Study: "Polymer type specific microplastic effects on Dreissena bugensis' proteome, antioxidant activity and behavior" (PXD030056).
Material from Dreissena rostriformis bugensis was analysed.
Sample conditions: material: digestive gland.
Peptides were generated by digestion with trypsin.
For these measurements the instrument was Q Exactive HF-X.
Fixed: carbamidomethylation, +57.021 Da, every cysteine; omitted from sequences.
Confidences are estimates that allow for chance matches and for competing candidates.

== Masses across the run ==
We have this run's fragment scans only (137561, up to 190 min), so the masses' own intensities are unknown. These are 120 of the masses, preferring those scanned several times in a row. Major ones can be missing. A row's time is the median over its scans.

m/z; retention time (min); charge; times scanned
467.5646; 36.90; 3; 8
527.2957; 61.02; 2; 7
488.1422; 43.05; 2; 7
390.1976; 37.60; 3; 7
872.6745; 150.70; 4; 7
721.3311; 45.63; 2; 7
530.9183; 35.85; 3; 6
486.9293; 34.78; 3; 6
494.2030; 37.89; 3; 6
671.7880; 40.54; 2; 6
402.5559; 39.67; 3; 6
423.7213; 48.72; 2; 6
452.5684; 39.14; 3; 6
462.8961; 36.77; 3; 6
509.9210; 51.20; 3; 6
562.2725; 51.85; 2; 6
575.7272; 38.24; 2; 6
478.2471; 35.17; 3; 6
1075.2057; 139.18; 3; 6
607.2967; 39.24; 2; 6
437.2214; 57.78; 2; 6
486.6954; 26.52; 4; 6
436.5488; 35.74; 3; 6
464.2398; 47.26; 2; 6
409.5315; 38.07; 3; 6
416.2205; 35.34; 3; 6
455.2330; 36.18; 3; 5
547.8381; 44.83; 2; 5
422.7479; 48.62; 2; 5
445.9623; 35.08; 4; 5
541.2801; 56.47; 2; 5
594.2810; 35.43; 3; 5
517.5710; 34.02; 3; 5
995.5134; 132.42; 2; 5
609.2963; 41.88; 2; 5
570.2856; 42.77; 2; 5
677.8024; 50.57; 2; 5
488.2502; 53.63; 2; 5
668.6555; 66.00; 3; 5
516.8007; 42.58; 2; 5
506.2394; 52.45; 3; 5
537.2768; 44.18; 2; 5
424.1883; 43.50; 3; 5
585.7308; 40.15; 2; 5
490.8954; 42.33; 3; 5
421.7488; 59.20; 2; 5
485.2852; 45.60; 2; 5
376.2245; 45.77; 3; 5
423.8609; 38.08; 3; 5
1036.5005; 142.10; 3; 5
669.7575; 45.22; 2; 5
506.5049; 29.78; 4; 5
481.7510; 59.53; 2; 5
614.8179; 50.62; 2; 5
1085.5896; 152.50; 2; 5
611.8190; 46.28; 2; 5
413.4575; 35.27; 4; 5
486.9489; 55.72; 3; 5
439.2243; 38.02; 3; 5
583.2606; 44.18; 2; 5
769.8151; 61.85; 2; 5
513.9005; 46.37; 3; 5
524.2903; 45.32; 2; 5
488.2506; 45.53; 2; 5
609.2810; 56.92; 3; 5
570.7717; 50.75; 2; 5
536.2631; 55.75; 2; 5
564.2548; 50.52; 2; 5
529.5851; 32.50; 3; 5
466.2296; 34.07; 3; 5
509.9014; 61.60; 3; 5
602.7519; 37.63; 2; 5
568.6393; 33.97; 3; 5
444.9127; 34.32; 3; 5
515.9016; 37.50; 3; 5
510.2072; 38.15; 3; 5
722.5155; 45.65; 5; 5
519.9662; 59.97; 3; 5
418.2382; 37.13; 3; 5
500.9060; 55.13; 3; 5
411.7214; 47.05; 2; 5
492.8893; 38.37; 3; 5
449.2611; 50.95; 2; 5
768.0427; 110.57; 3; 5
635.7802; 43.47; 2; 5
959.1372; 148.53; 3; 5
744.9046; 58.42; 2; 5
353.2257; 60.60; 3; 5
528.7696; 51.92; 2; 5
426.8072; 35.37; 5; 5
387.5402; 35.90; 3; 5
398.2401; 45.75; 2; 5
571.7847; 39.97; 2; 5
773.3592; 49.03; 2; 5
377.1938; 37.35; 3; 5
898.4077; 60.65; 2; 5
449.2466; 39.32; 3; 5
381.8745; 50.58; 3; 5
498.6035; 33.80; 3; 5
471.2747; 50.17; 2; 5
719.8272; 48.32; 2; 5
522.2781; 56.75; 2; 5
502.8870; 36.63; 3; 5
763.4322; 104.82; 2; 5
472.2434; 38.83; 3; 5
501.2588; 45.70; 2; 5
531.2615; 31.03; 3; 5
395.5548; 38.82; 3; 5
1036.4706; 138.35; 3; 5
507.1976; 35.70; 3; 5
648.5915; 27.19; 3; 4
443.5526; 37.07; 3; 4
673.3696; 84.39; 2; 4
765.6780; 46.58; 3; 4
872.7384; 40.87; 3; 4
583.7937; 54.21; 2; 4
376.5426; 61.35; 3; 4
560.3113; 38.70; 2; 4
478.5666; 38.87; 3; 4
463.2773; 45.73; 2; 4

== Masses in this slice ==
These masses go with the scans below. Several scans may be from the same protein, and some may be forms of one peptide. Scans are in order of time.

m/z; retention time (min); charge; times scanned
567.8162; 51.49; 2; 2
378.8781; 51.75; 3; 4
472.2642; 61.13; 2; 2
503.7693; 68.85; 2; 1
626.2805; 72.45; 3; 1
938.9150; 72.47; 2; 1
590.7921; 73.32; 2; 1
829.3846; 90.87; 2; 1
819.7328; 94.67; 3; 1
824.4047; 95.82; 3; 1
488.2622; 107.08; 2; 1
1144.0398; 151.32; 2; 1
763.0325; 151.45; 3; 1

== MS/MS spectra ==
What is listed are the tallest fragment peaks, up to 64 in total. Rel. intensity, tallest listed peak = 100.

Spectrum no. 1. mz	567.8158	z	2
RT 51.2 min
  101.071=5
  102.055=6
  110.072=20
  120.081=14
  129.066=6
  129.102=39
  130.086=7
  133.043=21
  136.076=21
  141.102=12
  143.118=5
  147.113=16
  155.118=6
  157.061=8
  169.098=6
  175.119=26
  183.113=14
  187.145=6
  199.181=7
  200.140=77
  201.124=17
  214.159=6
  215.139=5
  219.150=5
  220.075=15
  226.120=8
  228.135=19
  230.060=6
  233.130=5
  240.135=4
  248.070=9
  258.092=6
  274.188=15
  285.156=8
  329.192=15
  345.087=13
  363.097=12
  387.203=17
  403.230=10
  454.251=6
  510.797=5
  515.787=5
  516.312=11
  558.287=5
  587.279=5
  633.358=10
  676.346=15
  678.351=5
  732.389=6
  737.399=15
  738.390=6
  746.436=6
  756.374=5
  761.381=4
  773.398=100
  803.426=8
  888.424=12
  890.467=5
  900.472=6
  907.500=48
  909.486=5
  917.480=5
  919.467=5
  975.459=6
Peak identities:
  120.081 Imm-F
  129.102 y1-H2O
  130.086 y1-NH3
  147.113 y1
  200.140 a2
  228.135 b2
  285.156 b3
  454.251 y8++
  510.797 y9++
  737.399 y6
  890.467 y8-NH3
  907.500 y8
Matches:
1. NIGLSNFNKK, probability 98%
Source protein: NADP-dependent oxidoreductase domain-containing protein (DPMN_100331, A0A9D4LHC5, Dreissena polymorpha)
Likely also present: CSDPCIEVR (2+, m/z 568.25): y1 175.119, b2 248.070, y2 274.188, b3 363.097, y3 403.230, y4 516.312, y5 676.346, y6 773.398, y7 888.424, y8 975.459

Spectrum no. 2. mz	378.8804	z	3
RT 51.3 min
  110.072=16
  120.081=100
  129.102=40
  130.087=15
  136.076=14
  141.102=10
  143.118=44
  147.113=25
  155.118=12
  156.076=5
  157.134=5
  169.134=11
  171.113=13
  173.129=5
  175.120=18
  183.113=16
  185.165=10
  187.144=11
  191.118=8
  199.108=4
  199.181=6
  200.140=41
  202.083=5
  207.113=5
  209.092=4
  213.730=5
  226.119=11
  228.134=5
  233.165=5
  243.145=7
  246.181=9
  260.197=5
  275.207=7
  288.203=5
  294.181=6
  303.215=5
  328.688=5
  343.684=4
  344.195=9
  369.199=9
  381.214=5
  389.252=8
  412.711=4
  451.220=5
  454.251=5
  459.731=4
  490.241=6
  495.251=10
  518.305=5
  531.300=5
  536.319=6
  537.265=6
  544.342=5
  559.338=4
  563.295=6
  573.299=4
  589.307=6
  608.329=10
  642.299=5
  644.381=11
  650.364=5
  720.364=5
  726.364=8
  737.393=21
The same neutral mass as scan 1, at another charge and at about the same time. The peaks in common include that scan's b2, y1, y6 and y8++.
Peak identities:
  120.081 Imm-F
  129.102 y1-H2O
  130.087 y1-NH3
  147.113 y1
  200.140 a2
  228.134 b2
  275.207 y2
  369.199 y6++
  381.214 b4-NH3
  389.252 y3
  454.251 y8++
  518.305 y4-H2O
  536.319 y4
  650.364 y5
  720.364 y6-NH3
  737.393 y6
Matches:
1. NIGLSNFNKK, probability 99%
Source protein: NADP-dependent oxidoreductase domain-containing protein (DPMN_100331, A0A9D4LHC5, Dreissena polymorpha)

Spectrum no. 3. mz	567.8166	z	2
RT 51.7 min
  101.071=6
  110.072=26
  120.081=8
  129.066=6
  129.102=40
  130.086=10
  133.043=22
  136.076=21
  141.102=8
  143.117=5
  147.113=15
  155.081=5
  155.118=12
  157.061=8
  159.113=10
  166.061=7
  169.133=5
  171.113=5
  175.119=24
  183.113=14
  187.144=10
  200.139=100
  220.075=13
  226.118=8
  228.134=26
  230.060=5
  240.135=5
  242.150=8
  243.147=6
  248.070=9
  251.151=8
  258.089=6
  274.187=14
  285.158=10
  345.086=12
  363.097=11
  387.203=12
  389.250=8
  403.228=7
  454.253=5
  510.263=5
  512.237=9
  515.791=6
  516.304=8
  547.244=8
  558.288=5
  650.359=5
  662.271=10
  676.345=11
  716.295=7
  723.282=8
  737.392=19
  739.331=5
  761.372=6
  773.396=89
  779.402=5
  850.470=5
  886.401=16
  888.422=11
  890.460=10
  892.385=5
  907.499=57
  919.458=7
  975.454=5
Same neutral mass as scan 2, at another charge and at about the same time. The peaks in common include scan 2's b2, y1, y3, y5, y6 and y8++.
Peak identities:
  120.081 Imm-F
  129.102 y1-H2O
  130.086 y1-NH3
  147.113 y1
  200.139 a2
  228.134 b2
  285.158 b3
  389.250 y3
  454.253 y8++
  650.359 y5
  737.392 y6
  850.470 y7
  907.499 y8
Matches:
1. NIGLSNFNKK, probability 99%
Source protein: NADP-dependent oxidoreductase domain-containing protein (DPMN_100331, A0A9D4LHC5, Dreissena polymorpha)
Likely also present: CSDPCIEVR (2+, m/z 568.25): y1 175.119, b2 248.070, y2 274.187, b3 363.097, y3 403.228, y5 676.345, y6 773.396, y7 888.422, y8 975.454

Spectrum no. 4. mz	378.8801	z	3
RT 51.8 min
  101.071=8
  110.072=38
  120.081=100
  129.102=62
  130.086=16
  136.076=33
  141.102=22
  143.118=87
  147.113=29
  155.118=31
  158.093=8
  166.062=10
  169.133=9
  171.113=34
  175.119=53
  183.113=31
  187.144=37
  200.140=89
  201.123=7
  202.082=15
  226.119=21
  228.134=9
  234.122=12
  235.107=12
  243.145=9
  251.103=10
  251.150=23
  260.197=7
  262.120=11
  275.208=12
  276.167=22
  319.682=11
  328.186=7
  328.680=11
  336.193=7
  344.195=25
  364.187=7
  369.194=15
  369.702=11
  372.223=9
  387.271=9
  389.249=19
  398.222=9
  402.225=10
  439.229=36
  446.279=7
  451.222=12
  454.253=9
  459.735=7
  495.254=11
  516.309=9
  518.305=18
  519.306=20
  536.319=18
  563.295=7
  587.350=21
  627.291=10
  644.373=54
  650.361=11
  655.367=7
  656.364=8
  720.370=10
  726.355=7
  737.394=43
Same neutral mass as scan 3, at another charge and at about the same time. Shared peaks include scan 3's b2, y1, y3, y5, y6 and y8++.
Peak identities:
  120.081 Imm-F
  129.102 y1-H2O
  130.086 y1-NH3
  147.113 y1
  200.140 a2
  228.134 b2
  275.208 y2
  372.223 y3-NH3
  389.249 y3
  454.253 y8++
  518.305 y4-H2O
  536.319 y4
  650.361 y5
  720.370 y6-NH3
  737.394 y6
Matches:
1. NIGLSNFNKK, probability 99%
Source protein: NADP-dependent oxidoreductase domain-containing protein (DPMN_100331, A0A9D4LHC5, Dreissena polymorpha)

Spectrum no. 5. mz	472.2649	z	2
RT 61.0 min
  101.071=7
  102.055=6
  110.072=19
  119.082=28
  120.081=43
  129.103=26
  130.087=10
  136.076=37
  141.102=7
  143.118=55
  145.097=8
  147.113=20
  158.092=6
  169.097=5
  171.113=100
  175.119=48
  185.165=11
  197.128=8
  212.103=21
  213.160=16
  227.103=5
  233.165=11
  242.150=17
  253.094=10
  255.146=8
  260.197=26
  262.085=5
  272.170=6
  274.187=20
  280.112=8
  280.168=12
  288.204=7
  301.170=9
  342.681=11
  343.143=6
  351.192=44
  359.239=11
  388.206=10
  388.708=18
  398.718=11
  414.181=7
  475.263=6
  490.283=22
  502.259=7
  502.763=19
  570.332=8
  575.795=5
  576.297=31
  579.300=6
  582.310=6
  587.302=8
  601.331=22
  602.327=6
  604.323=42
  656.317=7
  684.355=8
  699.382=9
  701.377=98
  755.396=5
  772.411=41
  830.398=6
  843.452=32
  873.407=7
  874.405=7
Peak identities: none made
Matches: no confident match

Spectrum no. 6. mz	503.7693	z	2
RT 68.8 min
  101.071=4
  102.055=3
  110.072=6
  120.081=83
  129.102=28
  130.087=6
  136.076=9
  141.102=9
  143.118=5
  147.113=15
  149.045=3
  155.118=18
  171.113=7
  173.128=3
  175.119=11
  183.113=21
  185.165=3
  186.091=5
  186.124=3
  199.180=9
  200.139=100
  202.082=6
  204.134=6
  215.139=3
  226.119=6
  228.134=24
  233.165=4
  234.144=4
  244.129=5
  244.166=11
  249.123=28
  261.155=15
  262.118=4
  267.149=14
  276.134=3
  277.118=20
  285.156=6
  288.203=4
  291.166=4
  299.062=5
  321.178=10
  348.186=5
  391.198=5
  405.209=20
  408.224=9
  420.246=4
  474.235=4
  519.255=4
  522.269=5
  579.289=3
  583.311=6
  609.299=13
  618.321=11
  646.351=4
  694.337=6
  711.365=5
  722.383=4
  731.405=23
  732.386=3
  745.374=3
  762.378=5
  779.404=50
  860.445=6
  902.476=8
Compared with scan 1, the neutral mass is about 128.09 Da lighter. Recurring here: scan 1's b2, b3 and y1. Shifted by that mass: that scan's y6 to 609.299 (y5 here), y8 to 779.404 (y7 here).
Peak identities:
  120.081 Imm-F
  129.102 y1-H2O
  130.087 y1-NH3
  143.118 IG-CO internal
  147.113 y1
  171.113 IG internal
  200.139 a2
  202.082 SN internal
  228.134 b2
  244.129 y2-NH3
  261.155 y2
  262.118 NF internal
  285.156 b3
  391.198 y3-NH3
  408.224 y3
  522.269 y4
  609.299 y5
  722.383 y6
  762.378 y7-NH3
  779.404 y7
Matches:
1. NIGLSNFNK, probability 99%
Source protein: NADP-dependent oxidoreductase domain-containing protein (DPMN_100331, A0A9D4LHC5, Dreissena polymorpha)

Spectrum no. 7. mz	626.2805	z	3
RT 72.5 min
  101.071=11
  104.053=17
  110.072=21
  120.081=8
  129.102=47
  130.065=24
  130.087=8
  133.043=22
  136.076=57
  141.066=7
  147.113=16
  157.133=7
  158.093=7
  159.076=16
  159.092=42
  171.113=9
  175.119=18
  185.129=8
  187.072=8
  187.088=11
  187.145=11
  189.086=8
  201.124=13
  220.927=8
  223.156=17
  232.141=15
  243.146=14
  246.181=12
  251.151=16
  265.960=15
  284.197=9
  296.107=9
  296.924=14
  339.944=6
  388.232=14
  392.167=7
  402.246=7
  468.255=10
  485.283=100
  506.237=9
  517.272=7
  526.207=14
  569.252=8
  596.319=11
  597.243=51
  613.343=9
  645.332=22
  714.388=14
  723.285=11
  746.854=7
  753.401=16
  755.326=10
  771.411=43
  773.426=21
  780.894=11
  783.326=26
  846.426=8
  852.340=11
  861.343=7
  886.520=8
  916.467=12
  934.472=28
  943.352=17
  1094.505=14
Peak identities:
  101.071 Imm-Q
  110.072 Imm-H
  133.043 Imm-C(cam)
  136.076 Imm-Y
  141.066 GT-H2O internal
  158.093 y1-NH3
  159.076 GT internal
  159.092 Imm-W
  175.119 y1
  223.156 a2
  232.141 y2
  243.146 y5++
  251.151 b2
  388.232 y4
  392.167 b6++
  468.255 y5-NH3
  485.283 y5
  526.207 b4
  569.252 a5
  596.319 y6-NH3
  597.243 b5
  613.343 y6
  714.388 y7
  753.401 y8-H2O
  755.326 a6
  771.411 y8
  783.326 b6
  916.467 y9-H2O
  934.472 y9
  943.352 b7
  1094.505 y10
Matches:
1. HIDCAWCYGTQPGVGR, probability 99%
Source protein: NADP-dependent oxidoreductase domain-containing protein (DPMN_100331, A0A9D4LHC5, Dreissena polymorpha)

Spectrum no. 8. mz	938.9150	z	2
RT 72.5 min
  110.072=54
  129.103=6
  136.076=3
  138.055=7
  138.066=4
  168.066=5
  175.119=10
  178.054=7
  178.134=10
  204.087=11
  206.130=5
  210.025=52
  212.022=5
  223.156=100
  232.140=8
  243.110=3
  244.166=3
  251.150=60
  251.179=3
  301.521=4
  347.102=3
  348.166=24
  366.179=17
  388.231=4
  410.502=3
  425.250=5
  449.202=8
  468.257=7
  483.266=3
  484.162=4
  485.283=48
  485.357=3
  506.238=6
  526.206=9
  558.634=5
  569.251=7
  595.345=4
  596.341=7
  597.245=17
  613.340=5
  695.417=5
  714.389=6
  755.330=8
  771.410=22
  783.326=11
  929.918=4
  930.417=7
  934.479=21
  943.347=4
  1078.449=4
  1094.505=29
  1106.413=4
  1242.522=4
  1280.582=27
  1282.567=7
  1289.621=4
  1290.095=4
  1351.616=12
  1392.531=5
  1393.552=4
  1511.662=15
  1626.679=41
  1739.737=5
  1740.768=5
The same neutral mass as scan 7, in a different charge state and at about the same time. The peaks in common include that scan's y2, y4, y5, y6, y7, y8, y9 and y10.
Peak identities:
  110.072 Imm-H
  136.076 Imm-Y
  175.119 y1
  223.156 a2
  232.140 y2
  251.150 b2
  347.102 DCA internal
  348.166 b3-H2O
  366.179 b3
  388.231 y4
  468.257 y5-NH3
  485.283 y5
  526.206 b4
  569.251 a5
  597.245 b5
  613.340 y6
  714.389 y7
  755.330 a6
  771.410 y8
  783.326 b6
  929.918 prec-H2O++
  930.417 prec-H2O++ 13C
  934.479 y9
  943.347 b7
  1094.505 y10
  1106.413 b8
  1280.582 y11
  1351.616 y12
  1392.531 b11
  1511.662 y13
  1626.679 y14
Matches:
1. HIDCAWCYGTQPGVGR, probability 99%
Source protein: NADP-dependent oxidoreductase domain-containing protein (DPMN_100331, A0A9D4LHC5, Dreissena polymorpha)

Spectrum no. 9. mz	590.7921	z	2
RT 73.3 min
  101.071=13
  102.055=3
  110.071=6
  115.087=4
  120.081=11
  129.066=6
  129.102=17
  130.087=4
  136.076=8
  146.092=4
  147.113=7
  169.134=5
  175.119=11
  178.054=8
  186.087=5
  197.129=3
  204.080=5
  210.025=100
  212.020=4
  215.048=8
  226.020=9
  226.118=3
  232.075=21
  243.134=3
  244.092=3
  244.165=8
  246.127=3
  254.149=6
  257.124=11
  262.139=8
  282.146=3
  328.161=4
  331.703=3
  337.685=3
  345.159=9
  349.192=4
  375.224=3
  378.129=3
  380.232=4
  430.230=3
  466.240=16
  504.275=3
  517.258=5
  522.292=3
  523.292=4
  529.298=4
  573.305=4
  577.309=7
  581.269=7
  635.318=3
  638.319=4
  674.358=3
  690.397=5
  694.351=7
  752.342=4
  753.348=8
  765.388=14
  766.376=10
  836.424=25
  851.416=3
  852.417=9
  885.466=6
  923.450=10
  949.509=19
Peak identities:
  136.076 Imm-Y
  175.119 y1
  204.080 a2
  232.075 b2
  244.092 DAG internal
  345.159 b3
  466.240 y4
  581.269 y5
  694.351 y6
  765.388 y7
  836.424 y8
  949.509 y9
Matches:
1. ACLAAIDAGYR, probability 99%
Source protein: NADP-dependent oxidoreductase domain-containing protein (DPMN_100331, A0A9D4LHC5, Dreissena polymorpha)

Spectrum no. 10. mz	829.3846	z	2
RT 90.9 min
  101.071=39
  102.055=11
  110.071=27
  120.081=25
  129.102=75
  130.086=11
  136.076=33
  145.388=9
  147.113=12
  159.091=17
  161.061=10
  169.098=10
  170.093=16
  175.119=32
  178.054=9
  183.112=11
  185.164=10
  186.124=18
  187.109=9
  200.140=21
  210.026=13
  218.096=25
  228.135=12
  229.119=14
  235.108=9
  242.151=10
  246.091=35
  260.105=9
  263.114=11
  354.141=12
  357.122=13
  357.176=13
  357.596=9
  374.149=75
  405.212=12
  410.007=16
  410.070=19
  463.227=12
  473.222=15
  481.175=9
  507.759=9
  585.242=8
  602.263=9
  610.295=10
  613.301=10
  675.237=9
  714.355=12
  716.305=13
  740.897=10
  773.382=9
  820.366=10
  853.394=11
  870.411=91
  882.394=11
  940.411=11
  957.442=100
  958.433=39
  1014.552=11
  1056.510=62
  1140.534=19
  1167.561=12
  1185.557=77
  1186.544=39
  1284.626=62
Peak identities:
  101.071 Imm-Q
  102.055 Imm-E
  120.081 Imm-F
  136.076 Imm-Y
  169.098 VS-H2O internal
  175.119 y1
  187.109 VS internal
  200.140 QV-CO internal
  218.096 a2
  228.135 QV internal
  229.119 VE internal
  235.108 FS internal
  246.091 b2
  260.105 MQ internal
  357.122 b3-NH3
  357.176 QVE internal
  374.149 b3
  463.227 y4
  473.222 b4
  602.263 b5
  610.295 y5
  870.411 y7
  940.411 y8-NH3
  957.442 y8
  1056.510 y9
  1185.557 y10
  1284.626 y11
Matches:
1. NMQVEVSPYFSNSR, probability 99%
Source protein: NADP-dependent oxidoreductase domain-containing protein (DPMN_100331, A0A9D4LHC5, Dreissena polymorpha)

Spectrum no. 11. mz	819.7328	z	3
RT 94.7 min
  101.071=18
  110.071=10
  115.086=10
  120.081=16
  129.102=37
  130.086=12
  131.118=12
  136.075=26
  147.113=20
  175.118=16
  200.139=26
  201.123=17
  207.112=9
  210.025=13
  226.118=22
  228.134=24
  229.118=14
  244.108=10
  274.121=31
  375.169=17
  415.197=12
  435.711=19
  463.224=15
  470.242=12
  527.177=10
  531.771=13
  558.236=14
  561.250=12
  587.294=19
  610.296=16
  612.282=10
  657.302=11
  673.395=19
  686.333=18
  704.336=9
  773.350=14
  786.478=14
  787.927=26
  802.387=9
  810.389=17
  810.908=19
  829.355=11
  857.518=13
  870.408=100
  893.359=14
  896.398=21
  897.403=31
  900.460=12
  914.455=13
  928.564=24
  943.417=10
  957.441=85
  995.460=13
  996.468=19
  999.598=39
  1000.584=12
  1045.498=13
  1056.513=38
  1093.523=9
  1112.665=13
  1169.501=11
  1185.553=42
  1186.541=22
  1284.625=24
Against scan 10, the neutral mass is about 799.42 Da heavier. Shared peaks include scan 10's y1, y4, y5, y7, y8, y9, y10 and y11.
Peak identities:
  101.071 Imm-Q
  120.081 Imm-F
  136.075 Imm-Y
  175.118 y1
  274.121 b2
  375.169 b3
  435.711 y7++
  463.224 y4
  470.242 b4-H2O
  558.236 PSNMQ internal
  587.294 b10++
  610.296 y5
  657.302 PSNMQV internal
  773.350 y6
  870.408 y7
  957.441 y8
  1056.513 y9
  1185.553 y10
  1284.625 y11
Matches:
1. ICTIKPSNMQVEVSPYFSNSR, probability 99%
Source protein: NADP-dependent oxidoreductase domain-containing protein (DPMN_100331, A0A9D4LHC5, Dreissena polymorpha)
Likely also present: YSEM(+15.99)IAAALGALKER (2+, m/z 819.93): b4 527.177, y6 673.395, y7 786.478, y8 857.518, y10 999.598

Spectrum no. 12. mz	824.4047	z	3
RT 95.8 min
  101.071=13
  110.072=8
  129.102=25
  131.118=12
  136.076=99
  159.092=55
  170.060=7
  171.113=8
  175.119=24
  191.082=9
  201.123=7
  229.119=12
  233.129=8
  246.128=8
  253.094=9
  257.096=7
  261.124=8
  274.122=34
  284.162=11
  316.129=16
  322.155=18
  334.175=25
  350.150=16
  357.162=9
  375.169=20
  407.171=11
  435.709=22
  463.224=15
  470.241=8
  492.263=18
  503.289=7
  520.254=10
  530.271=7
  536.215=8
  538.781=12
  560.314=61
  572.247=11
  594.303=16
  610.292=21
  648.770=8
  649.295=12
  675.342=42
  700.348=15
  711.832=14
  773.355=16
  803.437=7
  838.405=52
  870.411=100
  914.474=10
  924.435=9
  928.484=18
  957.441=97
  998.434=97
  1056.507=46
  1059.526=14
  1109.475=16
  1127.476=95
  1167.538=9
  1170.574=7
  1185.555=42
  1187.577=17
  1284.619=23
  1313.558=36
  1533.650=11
Compared with scan 11, the neutral mass is about 14.02 Da heavier. The peaks in common include scan 11's y5, y6, y7, y7++, y8, y9, y10 and y11. Moved by the same mass, divided by the ion's charge: scan 11's b10++ to 594.303.
Peak identities:
  101.071 Imm-Q
  136.076 Imm-Y
  175.119 y1
  201.123 VE-CO internal
  229.119 VE internal
  233.129 PY-CO internal
  246.128 a2
  261.124 PY internal
  274.122 b2
  284.162 VSP internal
  357.162 b3-H2O
  375.169 b3
  435.709 y7++
  463.224 y4
  470.241 b4-H2O
  520.254 y9-NH3++
  530.271 b9++
  594.303 b10++
  610.292 y5
  773.355 y6
  870.411 y7
  928.484 b8
  957.441 y8
  1056.507 y9
  1059.526 b9
  1167.538 y10-H2O
  1170.574 b10-NH3
  1185.555 y10
  1187.577 b10
  1284.619 y11
Matches:
1. ICTIK(+14.02)PSNMQVEVSPYFSNSR, probability 85%
Source protein: NADP-dependent oxidoreductase domain-containing protein (DPMN_100331, A0A9D4LHC5, Dreissena polymorpha)

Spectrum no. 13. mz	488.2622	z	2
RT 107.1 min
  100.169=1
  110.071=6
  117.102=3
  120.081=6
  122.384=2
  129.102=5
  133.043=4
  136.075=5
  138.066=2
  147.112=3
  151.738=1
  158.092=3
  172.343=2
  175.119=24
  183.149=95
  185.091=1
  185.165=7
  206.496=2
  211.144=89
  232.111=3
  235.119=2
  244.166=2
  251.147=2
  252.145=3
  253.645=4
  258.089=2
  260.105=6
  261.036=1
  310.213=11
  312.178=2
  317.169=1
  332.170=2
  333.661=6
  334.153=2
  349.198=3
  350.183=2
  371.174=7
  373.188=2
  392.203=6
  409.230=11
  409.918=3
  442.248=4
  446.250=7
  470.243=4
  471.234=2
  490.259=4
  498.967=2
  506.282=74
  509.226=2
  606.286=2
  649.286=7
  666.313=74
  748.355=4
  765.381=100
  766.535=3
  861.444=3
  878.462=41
Peak identities: none made
Matches: no reliable match

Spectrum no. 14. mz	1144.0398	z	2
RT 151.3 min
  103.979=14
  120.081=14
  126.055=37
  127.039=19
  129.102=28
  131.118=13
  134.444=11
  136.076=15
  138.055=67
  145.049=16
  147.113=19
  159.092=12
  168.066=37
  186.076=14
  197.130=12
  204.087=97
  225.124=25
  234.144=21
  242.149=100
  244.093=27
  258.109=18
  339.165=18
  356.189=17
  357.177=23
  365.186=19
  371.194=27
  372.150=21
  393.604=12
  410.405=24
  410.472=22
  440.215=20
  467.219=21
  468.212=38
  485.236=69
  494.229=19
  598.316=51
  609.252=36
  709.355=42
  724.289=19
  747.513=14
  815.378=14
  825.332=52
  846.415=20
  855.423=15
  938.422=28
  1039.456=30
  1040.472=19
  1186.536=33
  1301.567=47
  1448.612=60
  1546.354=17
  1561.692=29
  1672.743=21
Peak identities:
  120.081 Imm-F
  129.102 y1-H2O
  147.113 y1
  225.124 b2-NH3
  234.144 y2
  242.149 b2
  244.093 EN internal
  258.109 QE internal
  339.165 ENI-H2O internal
  357.177 ENI internal
  365.186 y3
  371.194 b3
  372.150 QEN internal
  467.219 b4-H2O
  468.212 b4-NH3
  485.236 b4
  494.229 y4
  598.316 b5
  609.252 y5
  709.355 b6-NH3
  724.289 y6
  825.332 y7
  938.422 y8
  1039.456 y9
  1186.536 y10
  1301.567 y11
  1448.612 y12
  1561.692 y13
  1672.743 y14-NH3
Matches:
1. IQENIQIFDFTLTDDEMSK, probability 99%
Source protein: NADP-dependent oxidoreductase domain-containing protein (DPMN_100331, A0A9D4LHC5, Dreissena polymorpha)

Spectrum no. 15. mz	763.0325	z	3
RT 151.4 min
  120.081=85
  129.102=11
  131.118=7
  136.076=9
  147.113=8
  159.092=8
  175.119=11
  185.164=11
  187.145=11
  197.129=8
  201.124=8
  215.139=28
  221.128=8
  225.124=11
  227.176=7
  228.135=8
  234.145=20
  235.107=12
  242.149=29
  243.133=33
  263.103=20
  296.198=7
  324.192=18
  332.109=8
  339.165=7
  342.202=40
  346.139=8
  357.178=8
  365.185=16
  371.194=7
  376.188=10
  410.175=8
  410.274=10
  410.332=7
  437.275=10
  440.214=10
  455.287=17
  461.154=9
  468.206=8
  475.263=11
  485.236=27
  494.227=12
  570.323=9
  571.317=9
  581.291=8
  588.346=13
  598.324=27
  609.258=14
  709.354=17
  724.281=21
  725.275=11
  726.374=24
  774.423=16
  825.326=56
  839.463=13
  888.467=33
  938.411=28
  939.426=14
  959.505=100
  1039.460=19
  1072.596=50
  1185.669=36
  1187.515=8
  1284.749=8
The same neutral mass as scan 14, at another charge and at about the same time. The peaks in common include scan 14's y2, y3, y4, y5, y6, y7, y8 and y9.
Peak identities:
  120.081 Imm-F
  129.102 y1-H2O
  147.113 y1
  225.124 b2-NH3
  234.145 y2
  242.149 b2
  332.109 TDD internal
  339.165 ENI-H2O internal
  357.178 ENI internal
  365.185 y3
  371.194 b3
  376.188 IFD internal
  461.154 TDDE internal
  468.206 b4-NH3
  485.236 b4
  494.227 y4
  570.323 a5
  581.291 b5-NH3
  598.324 b5
  609.258 y5
  709.354 b6-NH3
  724.281 y6
  726.374 b6
  825.326 y7
  839.463 b7
  938.411 y8
  1039.460 y9
Matches:
1. IQENIQIFDFTLTDDEMSK, probability 99%
Source protein: NADP-dependent oxidoreductase domain-containing protein (DPMN_100331, A0A9D4LHC5, Dreissena polymorpha)

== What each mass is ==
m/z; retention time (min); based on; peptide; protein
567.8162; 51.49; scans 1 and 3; NIGLSNFNKK; NADP-dependent oxidoreductase domain-containing protein (A0A9D4LHC5)
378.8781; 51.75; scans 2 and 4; NIGLSNFNKK; NADP-dependent oxidoreductase domain-containing protein (A0A9D4LHC5)
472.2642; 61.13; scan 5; not assigned; -
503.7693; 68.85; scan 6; NIGLSNFNK; NADP-dependent oxidoreductase domain-containing protein (A0A9D4LHC5)
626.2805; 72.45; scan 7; HIDCAWCYGTQPGVGR; NADP-dependent oxidoreductase domain-containing protein (A0A9D4LHC5)
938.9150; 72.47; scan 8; HIDCAWCYGTQPGVGR; NADP-dependent oxidoreductase domain-containing protein (A0A9D4LHC5)
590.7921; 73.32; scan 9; ACLAAIDAGYR; NADP-dependent oxidoreductase domain-containing protein (A0A9D4LHC5)
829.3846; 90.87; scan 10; NMQVEVSPYFSNSR; NADP-dependent oxidoreductase domain-containing protein (A0A9D4LHC5)
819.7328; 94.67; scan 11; ICTIKPSNMQVEVSPYFSNSR; NADP-dependent oxidoreductase domain-containing protein (A0A9D4LHC5)
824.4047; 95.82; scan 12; ICTIK(+14.02)PSNMQVEVSPYFSNSR; NADP-dependent oxidoreductase domain-containing protein (A0A9D4LHC5)
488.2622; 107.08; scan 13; not assigned; -
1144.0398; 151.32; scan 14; IQENIQIFDFTLTDDEMSK; NADP-dependent oxidoreductase domain-containing protein (A0A9D4LHC5)
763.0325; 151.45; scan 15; IQENIQIFDFTLTDDEMSK; NADP-dependent oxidoreductase domain-containing protein (A0A9D4LHC5)

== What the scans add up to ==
- Scans 1, 2, 3, 4, 6, 7, 8, 9, 10, 11, 12, 14 and 15: 7 peptides of NADP-dependent oxidoreductase domain-containing protein (DPMN_100331, A0A9D4LHC5, Dreissena polymorpha). These scans cover residues 40-66, 169-178, 186-206 and 281-299 of its 327 residues.